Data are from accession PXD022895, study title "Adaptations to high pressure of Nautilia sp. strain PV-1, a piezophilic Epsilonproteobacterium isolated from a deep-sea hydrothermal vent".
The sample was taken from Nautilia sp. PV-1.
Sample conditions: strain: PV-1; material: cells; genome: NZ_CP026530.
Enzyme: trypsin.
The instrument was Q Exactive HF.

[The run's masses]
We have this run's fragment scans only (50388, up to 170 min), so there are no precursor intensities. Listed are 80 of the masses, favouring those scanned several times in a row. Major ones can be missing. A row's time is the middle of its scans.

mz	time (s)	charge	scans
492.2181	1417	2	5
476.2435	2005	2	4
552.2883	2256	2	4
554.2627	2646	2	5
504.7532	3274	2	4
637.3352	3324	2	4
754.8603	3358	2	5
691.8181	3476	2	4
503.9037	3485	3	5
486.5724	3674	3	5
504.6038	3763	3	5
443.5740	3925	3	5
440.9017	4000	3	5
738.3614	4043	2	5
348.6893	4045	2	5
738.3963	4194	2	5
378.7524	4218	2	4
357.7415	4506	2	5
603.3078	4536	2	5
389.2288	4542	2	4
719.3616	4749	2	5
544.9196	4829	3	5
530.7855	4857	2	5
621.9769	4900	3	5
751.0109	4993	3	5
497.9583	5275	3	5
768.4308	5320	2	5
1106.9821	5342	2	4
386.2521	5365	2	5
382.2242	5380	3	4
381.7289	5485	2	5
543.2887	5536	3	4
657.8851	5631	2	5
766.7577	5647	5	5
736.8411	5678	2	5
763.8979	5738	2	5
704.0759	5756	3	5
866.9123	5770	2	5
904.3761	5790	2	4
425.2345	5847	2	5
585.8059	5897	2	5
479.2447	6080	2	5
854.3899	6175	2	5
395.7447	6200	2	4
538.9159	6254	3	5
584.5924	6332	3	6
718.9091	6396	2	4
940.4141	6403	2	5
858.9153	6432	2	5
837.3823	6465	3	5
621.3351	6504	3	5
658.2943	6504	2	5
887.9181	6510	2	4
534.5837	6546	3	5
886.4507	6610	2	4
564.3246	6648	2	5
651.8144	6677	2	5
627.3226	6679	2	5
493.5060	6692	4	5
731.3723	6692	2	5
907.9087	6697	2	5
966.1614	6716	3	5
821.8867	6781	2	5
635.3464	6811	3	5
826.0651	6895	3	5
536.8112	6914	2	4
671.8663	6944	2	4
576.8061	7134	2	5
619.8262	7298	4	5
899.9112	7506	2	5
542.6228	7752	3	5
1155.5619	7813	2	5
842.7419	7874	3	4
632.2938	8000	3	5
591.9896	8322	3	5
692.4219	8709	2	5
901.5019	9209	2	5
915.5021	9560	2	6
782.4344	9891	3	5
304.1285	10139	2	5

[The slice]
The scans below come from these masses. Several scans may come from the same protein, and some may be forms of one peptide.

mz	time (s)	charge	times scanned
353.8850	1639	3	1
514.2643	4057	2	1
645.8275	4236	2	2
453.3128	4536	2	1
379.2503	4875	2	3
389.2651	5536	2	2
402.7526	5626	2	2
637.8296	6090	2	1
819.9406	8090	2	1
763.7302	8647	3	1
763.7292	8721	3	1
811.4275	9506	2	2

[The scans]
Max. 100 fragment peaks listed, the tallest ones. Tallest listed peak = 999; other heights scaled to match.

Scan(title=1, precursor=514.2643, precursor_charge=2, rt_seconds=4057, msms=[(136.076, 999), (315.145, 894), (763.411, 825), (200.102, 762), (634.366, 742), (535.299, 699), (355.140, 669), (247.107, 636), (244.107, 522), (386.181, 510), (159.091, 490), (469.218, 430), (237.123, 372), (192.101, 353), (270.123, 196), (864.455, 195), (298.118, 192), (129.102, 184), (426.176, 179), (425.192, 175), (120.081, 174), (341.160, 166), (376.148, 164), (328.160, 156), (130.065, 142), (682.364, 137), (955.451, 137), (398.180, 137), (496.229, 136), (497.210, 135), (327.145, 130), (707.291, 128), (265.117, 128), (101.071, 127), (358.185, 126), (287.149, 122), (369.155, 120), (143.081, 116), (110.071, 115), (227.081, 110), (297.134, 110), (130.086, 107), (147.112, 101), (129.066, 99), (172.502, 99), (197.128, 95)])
Top candidate: YTEVGFVGR
Certainty: 0.90
Protein: Heat shock protein HslVU, ATPase subunit HslU (hslU, B9L5M3, Nautilia profundicola)
Matched peaks:
- 136.076: immonium Y
- 763.411: y7
- 634.366: y6
- 535.299: y5
- 247.107: b2-H2O
- 237.123: a2
- 864.455: y8
- 120.081: immonium F
- 376.148: b3-H2O
- 265.117: b2

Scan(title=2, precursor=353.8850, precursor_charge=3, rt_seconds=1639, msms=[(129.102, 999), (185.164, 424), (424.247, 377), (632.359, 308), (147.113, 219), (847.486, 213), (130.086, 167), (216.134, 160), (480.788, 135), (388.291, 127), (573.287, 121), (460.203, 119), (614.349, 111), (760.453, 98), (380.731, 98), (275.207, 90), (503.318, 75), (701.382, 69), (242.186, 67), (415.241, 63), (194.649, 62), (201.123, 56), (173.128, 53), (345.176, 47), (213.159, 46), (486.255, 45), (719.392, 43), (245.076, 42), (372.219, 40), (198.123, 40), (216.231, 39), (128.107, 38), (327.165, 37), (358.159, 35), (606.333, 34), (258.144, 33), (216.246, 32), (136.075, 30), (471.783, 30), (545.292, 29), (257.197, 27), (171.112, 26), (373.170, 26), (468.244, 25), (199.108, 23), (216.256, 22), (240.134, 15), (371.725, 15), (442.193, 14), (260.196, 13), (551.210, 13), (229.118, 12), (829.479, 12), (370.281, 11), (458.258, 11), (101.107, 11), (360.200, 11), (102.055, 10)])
Top candidate: VISKEDLKK
Certainty: 0.99
Protein: Heat shock protein HslVU, ATPase subunit HslU (hslU, B9L5M3, Nautilia profundicola)
Matched peaks:
- 129.102: y1-H2O
- 185.164: a2
- 424.247: y7^2+
- 632.359: y5
- 147.113: y1
- 847.486: y7
- 130.086: y1-NH3
- 216.134: SK internal
- 480.788: y8^2+
- 388.291: y3
- 460.203: SKED internal
- 614.349: y5-H2O
- 760.453: y6
- 380.731: y6^2+
- 275.207: y2
- 503.318: y4
- 242.186: LK internal
- 415.241: y7-H2O^2+
- 194.649: y3^2+
- 201.123: IS internal
- 173.128: IS-CO internal
- 345.176: SKE internal
- 213.159: b2
- 486.255: KEDL internal
- 245.076: ED internal
- 372.219: y6-NH3^2+
- 198.123: SK-H2O internal
- 327.165: SKE-H2O internal
- 358.159: EDL internal
- 258.144: KE internal
- 471.783: y8-H2O^2+
- 257.197: y2-H2O
- 373.170: KED internal
- 240.134: KE-H2O internal
- 371.725: y6-H2O^2+
- 229.118: DL internal
- 829.479: y7-H2O
- 370.281: y3-H2O
- 458.258: ISKE internal
- 101.107: immonium K
- 102.055: immonium E

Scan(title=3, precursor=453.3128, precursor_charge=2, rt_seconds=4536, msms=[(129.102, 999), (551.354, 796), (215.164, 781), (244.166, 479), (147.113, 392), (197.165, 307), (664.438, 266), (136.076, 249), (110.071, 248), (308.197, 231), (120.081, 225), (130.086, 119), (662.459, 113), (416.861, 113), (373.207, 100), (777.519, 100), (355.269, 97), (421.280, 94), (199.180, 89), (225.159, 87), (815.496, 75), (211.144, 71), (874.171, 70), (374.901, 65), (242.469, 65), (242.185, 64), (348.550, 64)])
Top candidate: KLLPPLPK
Certainty: 0.99
Protein: Heat shock protein HslVU, ATPase subunit HslU (hslU, B9L5M3, Nautilia profundicola)
Matched peaks:
- 129.102: y1-H2O
- 551.354: y5
- 244.166: y2
- 147.113: y1
- 664.438: y6
- 308.197: LPP internal
- 130.086: y1-NH3
- 662.459: b6
- 777.519: y7
- 355.269: b3
- 421.280: LLPP internal
- 225.159: b2-NH3
- 242.185: b2

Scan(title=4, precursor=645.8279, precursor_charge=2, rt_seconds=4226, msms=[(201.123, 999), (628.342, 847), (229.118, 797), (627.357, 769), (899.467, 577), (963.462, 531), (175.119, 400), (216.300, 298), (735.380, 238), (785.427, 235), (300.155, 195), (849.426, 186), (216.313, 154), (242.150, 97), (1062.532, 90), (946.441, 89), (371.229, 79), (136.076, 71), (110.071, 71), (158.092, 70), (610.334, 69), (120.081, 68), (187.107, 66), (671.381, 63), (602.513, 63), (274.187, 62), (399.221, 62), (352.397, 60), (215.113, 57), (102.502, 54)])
Top candidate: DLVNNSM(+15.99)NLVR
Certainty: 0.99
Protein: Heat shock protein HslVU, ATPase subunit HslU (hslU, B9L5M3, Nautilia profundicola)
Matched peaks:
- 201.123: a2
- 229.118: b2
- 899.467: y8-CH4SO
- 963.462: y8
- 175.119: y1
- 735.380: y6
- 785.427: y7-CH4SO
- 849.426: y7
- 1062.532: y9
- 946.441: y8-NH3
- 158.092: y1-NH3
- 671.381: y6-CH4SO
- 274.187: y2

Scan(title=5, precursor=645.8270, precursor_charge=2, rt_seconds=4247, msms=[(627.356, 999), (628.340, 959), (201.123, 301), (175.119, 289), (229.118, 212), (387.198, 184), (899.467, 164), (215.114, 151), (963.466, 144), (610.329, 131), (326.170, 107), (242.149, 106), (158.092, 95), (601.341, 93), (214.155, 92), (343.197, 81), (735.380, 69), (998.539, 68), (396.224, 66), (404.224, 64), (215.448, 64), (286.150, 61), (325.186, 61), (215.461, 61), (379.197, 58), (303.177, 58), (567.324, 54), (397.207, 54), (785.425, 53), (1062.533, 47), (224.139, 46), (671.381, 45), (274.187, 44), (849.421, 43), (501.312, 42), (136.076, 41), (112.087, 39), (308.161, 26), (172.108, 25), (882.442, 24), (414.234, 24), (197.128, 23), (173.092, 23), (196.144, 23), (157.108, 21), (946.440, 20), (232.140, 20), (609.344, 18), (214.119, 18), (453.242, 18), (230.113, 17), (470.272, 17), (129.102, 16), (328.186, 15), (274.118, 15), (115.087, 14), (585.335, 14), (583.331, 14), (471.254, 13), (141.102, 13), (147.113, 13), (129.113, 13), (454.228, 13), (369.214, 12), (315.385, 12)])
The same precursor as scan 4 and at about the same time. The peaks in common include that scan's b2, y1, y2, y6, y7, y8 and y9.
Top candidate: DLVNNSM(+15.99)NLVR
Certainty: 0.99
Protein: Heat shock protein HslVU, ATPase subunit HslU (hslU, B9L5M3, Nautilia profundicola)
Matched peaks:
- 201.123: a2
- 175.119: y1
- 229.118: b2
- 899.467: y8-CH4SO
- 963.466: y8
- 158.092: y1-NH3
- 735.380: y6
- 998.539: y9-CH4SO
- 785.425: y7-CH4SO
- 1062.533: y9
- 671.381: y6-CH4SO
- 274.187: y2
- 849.421: y7
- 501.312: y4
- 112.087: immonium R-NH3
- 157.108: y1-H2O
- 946.440: y8-NH3
- 328.186: b3
- 129.113: immonium R

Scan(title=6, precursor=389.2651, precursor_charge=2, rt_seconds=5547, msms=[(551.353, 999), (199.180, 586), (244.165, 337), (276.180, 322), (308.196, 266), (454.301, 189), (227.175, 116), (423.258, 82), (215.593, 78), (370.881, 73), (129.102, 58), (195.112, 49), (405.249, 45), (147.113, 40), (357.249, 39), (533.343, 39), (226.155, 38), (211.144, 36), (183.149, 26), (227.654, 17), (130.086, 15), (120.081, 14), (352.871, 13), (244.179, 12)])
Relative to scan 3, this peptide measures about 128.10 Da lighter. The peaks in common include that scan's y1, y2 and y5. Moved by the same mass: that scan's b3 to 227.175 (b2 here).
Top candidate: LLPPLPK
Certainty: 0.99
Protein: Heat shock protein HslVU, ATPase subunit HslU (hslU, B9L5M3, Nautilia profundicola)
Matched peaks:
- 551.353: y5
- 199.180: a2
- 244.165: y2
- 276.180: y5^2+
- 308.196: LPP internal
- 454.301: y4
- 227.175: b2
- 129.102: y1-H2O
- 195.112: PP internal
- 405.249: PPLP internal
- 147.113: y1
- 357.249: y3
- 226.155: y2-H2O
- 211.144: LP internal
- 183.149: LP-CO internal
- 227.654: y4^2+
- 130.086: y1-NH3

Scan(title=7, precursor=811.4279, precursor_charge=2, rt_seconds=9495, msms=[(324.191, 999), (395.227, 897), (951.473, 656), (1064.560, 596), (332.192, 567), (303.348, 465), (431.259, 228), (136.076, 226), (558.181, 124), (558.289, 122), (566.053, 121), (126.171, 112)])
Top candidate: (-17.03)-QIVAYLDEYIVGQK
Certainty: 0.90
Protein: Heat shock protein HslVU, ATPase subunit HslU (hslU, B9L5M3, Nautilia profundicola)
Matched peaks:
- 324.191: b3
- 395.227: b4
- 951.473: y8
- 1064.560: y9
- 332.192: y3
- 431.259: y4
- 136.076: immonium Y
- 558.289: b5

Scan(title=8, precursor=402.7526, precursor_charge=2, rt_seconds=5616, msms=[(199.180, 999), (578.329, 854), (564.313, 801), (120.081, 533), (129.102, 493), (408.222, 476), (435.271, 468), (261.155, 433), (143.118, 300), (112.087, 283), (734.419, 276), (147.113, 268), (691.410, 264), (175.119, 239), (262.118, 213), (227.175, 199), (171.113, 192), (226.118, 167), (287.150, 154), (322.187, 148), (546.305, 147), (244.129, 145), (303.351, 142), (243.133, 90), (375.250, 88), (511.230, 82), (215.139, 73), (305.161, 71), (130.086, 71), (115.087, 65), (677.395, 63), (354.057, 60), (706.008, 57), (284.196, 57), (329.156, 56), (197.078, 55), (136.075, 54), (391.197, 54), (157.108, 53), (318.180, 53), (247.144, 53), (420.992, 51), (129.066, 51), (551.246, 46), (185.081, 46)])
Top candidate: IIGIFNK
Certainty: 0.99
Protein: Heat shock protein HslVU, ATPase subunit HslU (hslU, B9L5M3, Nautilia profundicola)
Matched peaks:
- 199.180: a2
- 578.329: y5
- 120.081: immonium F
- 129.102: y1-H2O
- 408.222: y3
- 261.155: y2
- 143.118: IG-CO internal
- 147.113: y1
- 691.410: y6
- 262.118: FN internal
- 227.175: b2
- 171.113: IG internal
- 244.129: y2-NH3
- 130.086: y1-NH3
- 284.196: b3
- 391.197: y3-NH3
- 318.180: GIF internal

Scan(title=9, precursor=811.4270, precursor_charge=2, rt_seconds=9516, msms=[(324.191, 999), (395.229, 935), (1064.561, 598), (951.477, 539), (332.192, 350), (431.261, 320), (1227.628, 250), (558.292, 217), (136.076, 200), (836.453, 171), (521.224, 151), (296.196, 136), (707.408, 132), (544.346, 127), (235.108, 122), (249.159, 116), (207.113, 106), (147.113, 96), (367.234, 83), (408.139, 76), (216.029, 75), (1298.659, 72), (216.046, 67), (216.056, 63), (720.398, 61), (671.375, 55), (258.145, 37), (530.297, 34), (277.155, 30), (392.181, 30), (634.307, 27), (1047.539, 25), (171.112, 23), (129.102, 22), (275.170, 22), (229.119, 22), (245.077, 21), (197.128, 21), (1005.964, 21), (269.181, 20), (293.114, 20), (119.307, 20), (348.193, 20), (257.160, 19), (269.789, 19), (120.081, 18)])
The same precursor as scan 7 and at about the same time. Shared peaks include that scan's b3, b4, b5, y3, y4, y8 and y9.
Top candidate: (-17.03)-QIVAYLDEYIVGQK
Certainty: 0.99
Protein: Heat shock protein HslVU, ATPase subunit HslU (hslU, B9L5M3, Nautilia profundicola)
Matched peaks:
- 324.191: b3
- 395.229: b4
- 1064.561: y9
- 951.477: y8
- 332.192: y3
- 431.261: y4
- 1227.628: y10
- 558.292: b5
- 136.076: immonium Y
- 836.453: y7
- 521.224: YLDE internal
- 296.196: a3
- 707.408: y6
- 544.346: y5
- 235.108: AY internal
- 249.159: YL-CO internal
- 207.113: b2-H2O
- 147.113: y1
- 367.234: a4
- 408.139: DEY internal
- 1298.659: y11
- 671.375: b6
- 258.145: y2-NH3
- 530.297: a5
- 277.155: YL internal
- 392.181: YLD internal
- 1047.539: y9-NH3
- 171.112: VA internal
- 129.102: y1-H2O
- 275.170: y2
- 229.119: LD internal
- 245.077: DE internal
- 197.128: a2
- 293.114: EY internal
- 348.193: AYL internal
- 257.160: y2-H2O

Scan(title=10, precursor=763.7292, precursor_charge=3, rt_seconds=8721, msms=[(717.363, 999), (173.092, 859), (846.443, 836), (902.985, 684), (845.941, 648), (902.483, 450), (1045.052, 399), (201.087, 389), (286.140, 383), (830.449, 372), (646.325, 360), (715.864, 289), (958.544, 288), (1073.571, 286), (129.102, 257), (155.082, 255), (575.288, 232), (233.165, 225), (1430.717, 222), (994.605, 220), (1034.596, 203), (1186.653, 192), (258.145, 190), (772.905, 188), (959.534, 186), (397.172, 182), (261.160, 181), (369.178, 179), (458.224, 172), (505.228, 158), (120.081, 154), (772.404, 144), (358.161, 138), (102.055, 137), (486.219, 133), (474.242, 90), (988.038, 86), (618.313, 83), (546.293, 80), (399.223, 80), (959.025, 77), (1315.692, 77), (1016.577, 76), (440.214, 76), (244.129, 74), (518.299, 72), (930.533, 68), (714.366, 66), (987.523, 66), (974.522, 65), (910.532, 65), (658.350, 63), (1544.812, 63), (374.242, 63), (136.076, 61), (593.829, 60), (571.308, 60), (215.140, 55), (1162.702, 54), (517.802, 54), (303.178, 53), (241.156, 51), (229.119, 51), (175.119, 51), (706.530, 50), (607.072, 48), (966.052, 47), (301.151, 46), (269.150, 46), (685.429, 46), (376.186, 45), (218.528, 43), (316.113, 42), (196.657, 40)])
Top candidate: AEN(+0.98)GIIFIDEIDKIAATGNQR
Certainty: 0.90
Protein: Heat shock protein HslVU, ATPase subunit HslU (hslU, B9L5M3, Nautilia profundicola)
Matched peaks:
- 717.363: y7
- 173.092: a2
- 846.443: y15^2+ iso1
- 902.985: y16^2+ iso1
- 845.941: y15^2+
- 902.483: y16^2+
- 1045.052: y19^2+
- 201.087: b2
- 286.140: N(+0.98)GI internal
- 830.449: y8
- 646.325: y6
- 715.864: y13^2+
- 958.544: y9
- 1073.571: y10
- 575.288: y5
- 233.165: IF-CO internal
- 1430.717: y13
- 1186.653: y11
- 772.905: y14^2+ iso1
- 261.160: IF internal
- 458.224: a5
- 505.228: FIDE internal
- 120.081: immonium F
- 772.404: y14^2+
- 358.161: IDE internal
- 102.055: immonium E
- 486.219: b5
- 474.242: y4
- 399.223: N(+0.98)GII internal
- 959.025: y17^2+
- 1315.692: y12
- 244.129: DK internal
- 987.523: y18^2+
- 658.350: y12^2+
- 374.242: IIF internal
- 593.829: y11^2+
- 303.178: y2
- 229.119: ID internal
- 175.119: y1
- 301.151: AATG internal
- 376.186: FID internal
- 316.113: b3

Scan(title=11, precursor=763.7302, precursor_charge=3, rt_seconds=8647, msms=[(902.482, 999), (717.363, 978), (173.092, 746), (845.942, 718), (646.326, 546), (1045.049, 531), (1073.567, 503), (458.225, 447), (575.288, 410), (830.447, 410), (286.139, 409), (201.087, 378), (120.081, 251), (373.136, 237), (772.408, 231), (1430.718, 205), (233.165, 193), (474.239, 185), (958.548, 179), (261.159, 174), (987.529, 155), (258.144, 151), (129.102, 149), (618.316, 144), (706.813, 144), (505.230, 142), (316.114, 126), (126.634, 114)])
The same precursor as scan 10. Recurring here: scan 10's y9, y10, y13, y14^2+, y15^2+, y16^2+, y18^2+ and y19^2+.
Top candidate: AEN(+0.98)GIIFIDEIDKIAATGNQR
Certainty: 0.99
Protein: Heat shock protein HslVU, ATPase subunit HslU (hslU, B9L5M3, Nautilia profundicola)
Matched peaks:
- 902.482: y16^2+
- 717.363: y7
- 173.092: a2
- 845.942: y15^2+
- 646.326: y6
- 1045.049: y19^2+
- 1073.567: y10
- 575.288: y5
- 830.447: y8
- 286.139: N(+0.98)GI internal
- 201.087: b2
- 120.081: immonium F
- 373.136: b4
- 772.408: y14^2+
- 1430.718: y13
- 233.165: IF-CO internal
- 474.239: y4
- 958.548: y9
- 261.159: IF internal
- 987.529: y18^2+
- 505.230: FIDE internal
- 316.114: b3

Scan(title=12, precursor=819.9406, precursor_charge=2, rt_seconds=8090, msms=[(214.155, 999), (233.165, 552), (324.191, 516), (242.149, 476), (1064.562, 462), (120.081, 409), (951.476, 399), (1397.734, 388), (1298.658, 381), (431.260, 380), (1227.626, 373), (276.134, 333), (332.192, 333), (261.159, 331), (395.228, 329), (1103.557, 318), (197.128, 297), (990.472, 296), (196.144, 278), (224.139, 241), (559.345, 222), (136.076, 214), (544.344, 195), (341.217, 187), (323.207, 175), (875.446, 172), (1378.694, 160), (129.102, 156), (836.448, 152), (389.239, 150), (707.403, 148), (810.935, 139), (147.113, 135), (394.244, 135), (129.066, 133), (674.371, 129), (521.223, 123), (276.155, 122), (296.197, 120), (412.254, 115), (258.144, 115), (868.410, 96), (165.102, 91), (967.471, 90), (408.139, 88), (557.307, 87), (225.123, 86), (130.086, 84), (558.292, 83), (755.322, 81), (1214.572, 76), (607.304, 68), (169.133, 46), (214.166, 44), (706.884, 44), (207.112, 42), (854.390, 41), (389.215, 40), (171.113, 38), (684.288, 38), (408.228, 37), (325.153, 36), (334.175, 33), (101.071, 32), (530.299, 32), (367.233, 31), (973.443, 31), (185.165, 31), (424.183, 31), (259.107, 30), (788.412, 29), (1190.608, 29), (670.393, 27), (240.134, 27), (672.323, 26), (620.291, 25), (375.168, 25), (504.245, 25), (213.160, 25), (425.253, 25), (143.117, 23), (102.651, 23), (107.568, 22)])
Relative to scan 7, this peptide measures about 17.03 Da heavier. Recurring here: that scan's y3, y4, y8 and y9. Moved by the same mass: that scan's b3 to 341.217, b4 to 412.254.
Top candidate: QIVAYLDEYIVGQK
Certainty: 0.99
Protein: Heat shock protein HslVU, ATPase subunit HslU (hslU, B9L5M3, Nautilia profundicola)
Matched peaks:
- 214.155: a2
- 324.191: b3-NH3
- 242.149: b2
- 1064.562: y9
- 951.476: y8
- 1397.734: y12
- 1298.658: y11
- 431.260: y4
- 1227.626: y10
- 332.192: y3
- 395.228: b4-NH3
- 224.139: b2-H2O
- 136.076: immonium Y
- 544.344: y5
- 341.217: b3
- 323.207: b3-H2O
- 129.102: y1-H2O
- 836.448: y7
- 707.403: y6
- 810.935: precursor-H2O^2+
- 147.113: y1
- 394.244: b4-H2O
- 521.223: YLDE internal
- 412.254: b4
- 258.144: y2-NH3
- 408.139: DEY internal
- 557.307: b5-H2O
- 225.123: b2-NH3
- 130.086: y1-NH3
- 558.292: b5-NH3
- 171.113: VA internal
- 334.175: VAY internal
- 101.071: a1
- 185.165: IV-CO internal
- 1190.608: b10-H2O
- 670.393: b6-H2O
- 213.160: IV internal
- 143.117: VA-CO internal

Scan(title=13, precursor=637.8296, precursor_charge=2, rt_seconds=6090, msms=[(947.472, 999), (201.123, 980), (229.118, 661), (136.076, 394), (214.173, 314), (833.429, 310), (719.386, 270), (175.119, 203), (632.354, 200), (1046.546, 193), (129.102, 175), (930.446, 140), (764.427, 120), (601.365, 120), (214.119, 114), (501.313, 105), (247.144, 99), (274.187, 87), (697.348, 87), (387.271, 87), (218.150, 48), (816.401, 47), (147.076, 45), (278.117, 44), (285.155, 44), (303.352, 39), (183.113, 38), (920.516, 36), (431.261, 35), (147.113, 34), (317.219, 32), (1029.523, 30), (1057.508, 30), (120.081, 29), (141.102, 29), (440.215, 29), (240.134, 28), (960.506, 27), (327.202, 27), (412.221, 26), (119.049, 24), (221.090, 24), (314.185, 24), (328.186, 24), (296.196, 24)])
Relative to scan 5, the neutral mass is about 15.99 Da lighter. The peaks in common include scan 5's b2, b3, y1, y2 and y4. Shifted by that mass: scan 5's y6 to 719.386, y7 to 833.429, y8 to 947.472, y9 to 1046.546.
Top candidate: DLVNNSMNLVR
Certainty: 0.99
Protein: Heat shock protein HslVU, ATPase subunit HslU (hslU, B9L5M3, Nautilia profundicola)
Matched peaks:
- 947.472: y8
- 201.123: a2
- 229.118: b2
- 833.429: y7
- 719.386: y6
- 175.119: y1
- 632.354: y5
- 1046.546: y9
- 930.446: y8-NH3
- 214.119: VN internal
- 501.313: y4
- 274.187: y2
- 387.271: y3
- 816.401: y7-NH3
- 1029.523: y9-NH3
- 327.202: LVN internal
- 328.186: b3

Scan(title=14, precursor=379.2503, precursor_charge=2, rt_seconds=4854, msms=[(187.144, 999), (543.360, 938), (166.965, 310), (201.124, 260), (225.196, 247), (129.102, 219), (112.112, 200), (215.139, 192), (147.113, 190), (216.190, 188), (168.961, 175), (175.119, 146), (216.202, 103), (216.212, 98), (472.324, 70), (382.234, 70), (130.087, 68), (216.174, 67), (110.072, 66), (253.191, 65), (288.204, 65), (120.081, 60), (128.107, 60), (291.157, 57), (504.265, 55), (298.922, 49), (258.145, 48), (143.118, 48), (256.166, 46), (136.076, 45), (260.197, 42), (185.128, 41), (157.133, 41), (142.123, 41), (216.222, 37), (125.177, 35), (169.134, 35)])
Top candidate: TIAIALR
Certainty: 0.80
Protein: Heat shock protein HslVU, ATPase subunit HslU (hslU, B9L5M3, Nautilia profundicola), if the peptide is right
Matched peaks:
- 187.144: a2
- 543.360: y5
- 215.139: b2
- 175.119: y1
- 472.324: y4
- 288.204: y2
- 256.166: AIA internal
- 185.128: IA internal
- 157.133: IA-CO internal

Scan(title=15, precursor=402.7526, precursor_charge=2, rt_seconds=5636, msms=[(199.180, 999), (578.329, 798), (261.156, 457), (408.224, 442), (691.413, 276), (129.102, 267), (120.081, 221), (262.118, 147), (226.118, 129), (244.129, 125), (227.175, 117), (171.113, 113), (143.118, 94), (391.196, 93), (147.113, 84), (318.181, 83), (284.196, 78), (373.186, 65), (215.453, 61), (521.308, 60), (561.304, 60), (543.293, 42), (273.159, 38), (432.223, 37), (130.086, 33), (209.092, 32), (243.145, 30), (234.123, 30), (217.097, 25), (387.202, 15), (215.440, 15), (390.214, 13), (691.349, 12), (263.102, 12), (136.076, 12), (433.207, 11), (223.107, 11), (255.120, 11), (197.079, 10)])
Same precursor as scan 8 and at about the same time. Shared peaks include that scan's b2, b3, y1, y2, y3, y5 and y6.
Top candidate: IIGIFNK
Certainty: 0.99
Protein: Heat shock protein HslVU, ATPase subunit HslU (hslU, B9L5M3, Nautilia profundicola)
Matched peaks:
- 199.180: a2
- 578.329: y5
- 261.156: y2
- 408.224: y3
- 691.413: y6
- 129.102: y1-H2O
- 120.081: immonium F
- 262.118: FN internal
- 244.129: y2-NH3
- 227.175: b2
- 171.113: IG internal
- 143.118: IG-CO internal
- 391.196: y3-NH3
- 147.113: y1
- 318.181: GIF internal
- 284.196: b3
- 521.308: y4
- 561.304: y5-NH3
- 432.223: GIFN internal
- 130.086: y1-NH3
- 243.145: y2-H2O
- 234.123: FN-CO internal
- 390.214: y3-H2O

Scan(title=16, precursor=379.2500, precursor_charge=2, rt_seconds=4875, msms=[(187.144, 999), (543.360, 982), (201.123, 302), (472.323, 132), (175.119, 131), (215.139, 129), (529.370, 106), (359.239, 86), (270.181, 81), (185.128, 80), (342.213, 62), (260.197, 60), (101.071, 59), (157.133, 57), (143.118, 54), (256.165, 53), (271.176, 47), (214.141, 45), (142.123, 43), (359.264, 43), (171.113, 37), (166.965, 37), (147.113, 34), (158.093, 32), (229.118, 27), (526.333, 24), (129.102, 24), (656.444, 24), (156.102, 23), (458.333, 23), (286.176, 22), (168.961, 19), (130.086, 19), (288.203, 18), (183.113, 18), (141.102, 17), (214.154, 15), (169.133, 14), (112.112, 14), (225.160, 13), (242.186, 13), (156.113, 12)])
Top candidate: TIAIALR
Certainty: 0.99
Protein: Heat shock protein HslVU, ATPase subunit HslU (hslU, B9L5M3, Nautilia profundicola)
Matched peaks:
- 187.144: a2
- 543.360: y5
- 472.323: y4
- 175.119: y1
- 215.139: b2
- 359.239: y3
- 185.128: IA internal
- 342.213: y3-NH3
- 157.133: IA-CO internal
- 256.165: AIA internal
- 271.176: y2-NH3
- 158.093: y1-NH3
- 526.333: y5-NH3
- 656.444: y6
- 286.176: b3
- 288.203: y2

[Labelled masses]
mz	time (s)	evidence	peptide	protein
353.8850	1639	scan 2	VISKEDLKK	hslU
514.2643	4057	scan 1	YTEVGFVGR	hslU
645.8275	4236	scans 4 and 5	DLVNNSM(+15.99)NLVR	hslU
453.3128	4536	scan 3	KLLPPLPK	hslU
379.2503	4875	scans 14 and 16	TIAIALR	hslU
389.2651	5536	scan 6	LLPPLPK	hslU
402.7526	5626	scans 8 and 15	IIGIFNK	hslU
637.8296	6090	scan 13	DLVNNSMNLVR	hslU
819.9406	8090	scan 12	QIVAYLDEYIVGQK	hslU
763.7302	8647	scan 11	AEN(+0.98)GIIFIDEIDKIAATGNQR	hslU
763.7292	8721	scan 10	AEN(+0.98)GIIFIDEIDKIAATGNQR	hslU
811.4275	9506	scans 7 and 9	(-17.03)-QIVAYLDEYIVGQK	hslU

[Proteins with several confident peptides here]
- Scans 1, 2, 3, 4, 5, 6, 7, 8, 9, 10, 11, 12, 13, 15 and 16: 9 peptides of Heat shock protein HslVU, ATPase subunit HslU (hslU, B9L5M3, Nautilia profundicola). These scans cover residues 7-20, 25-31, 85-93, 101-111, 133-140, 199-205, 229-237 and 243-263 of its 437 residues. Scan 14 may belong here too.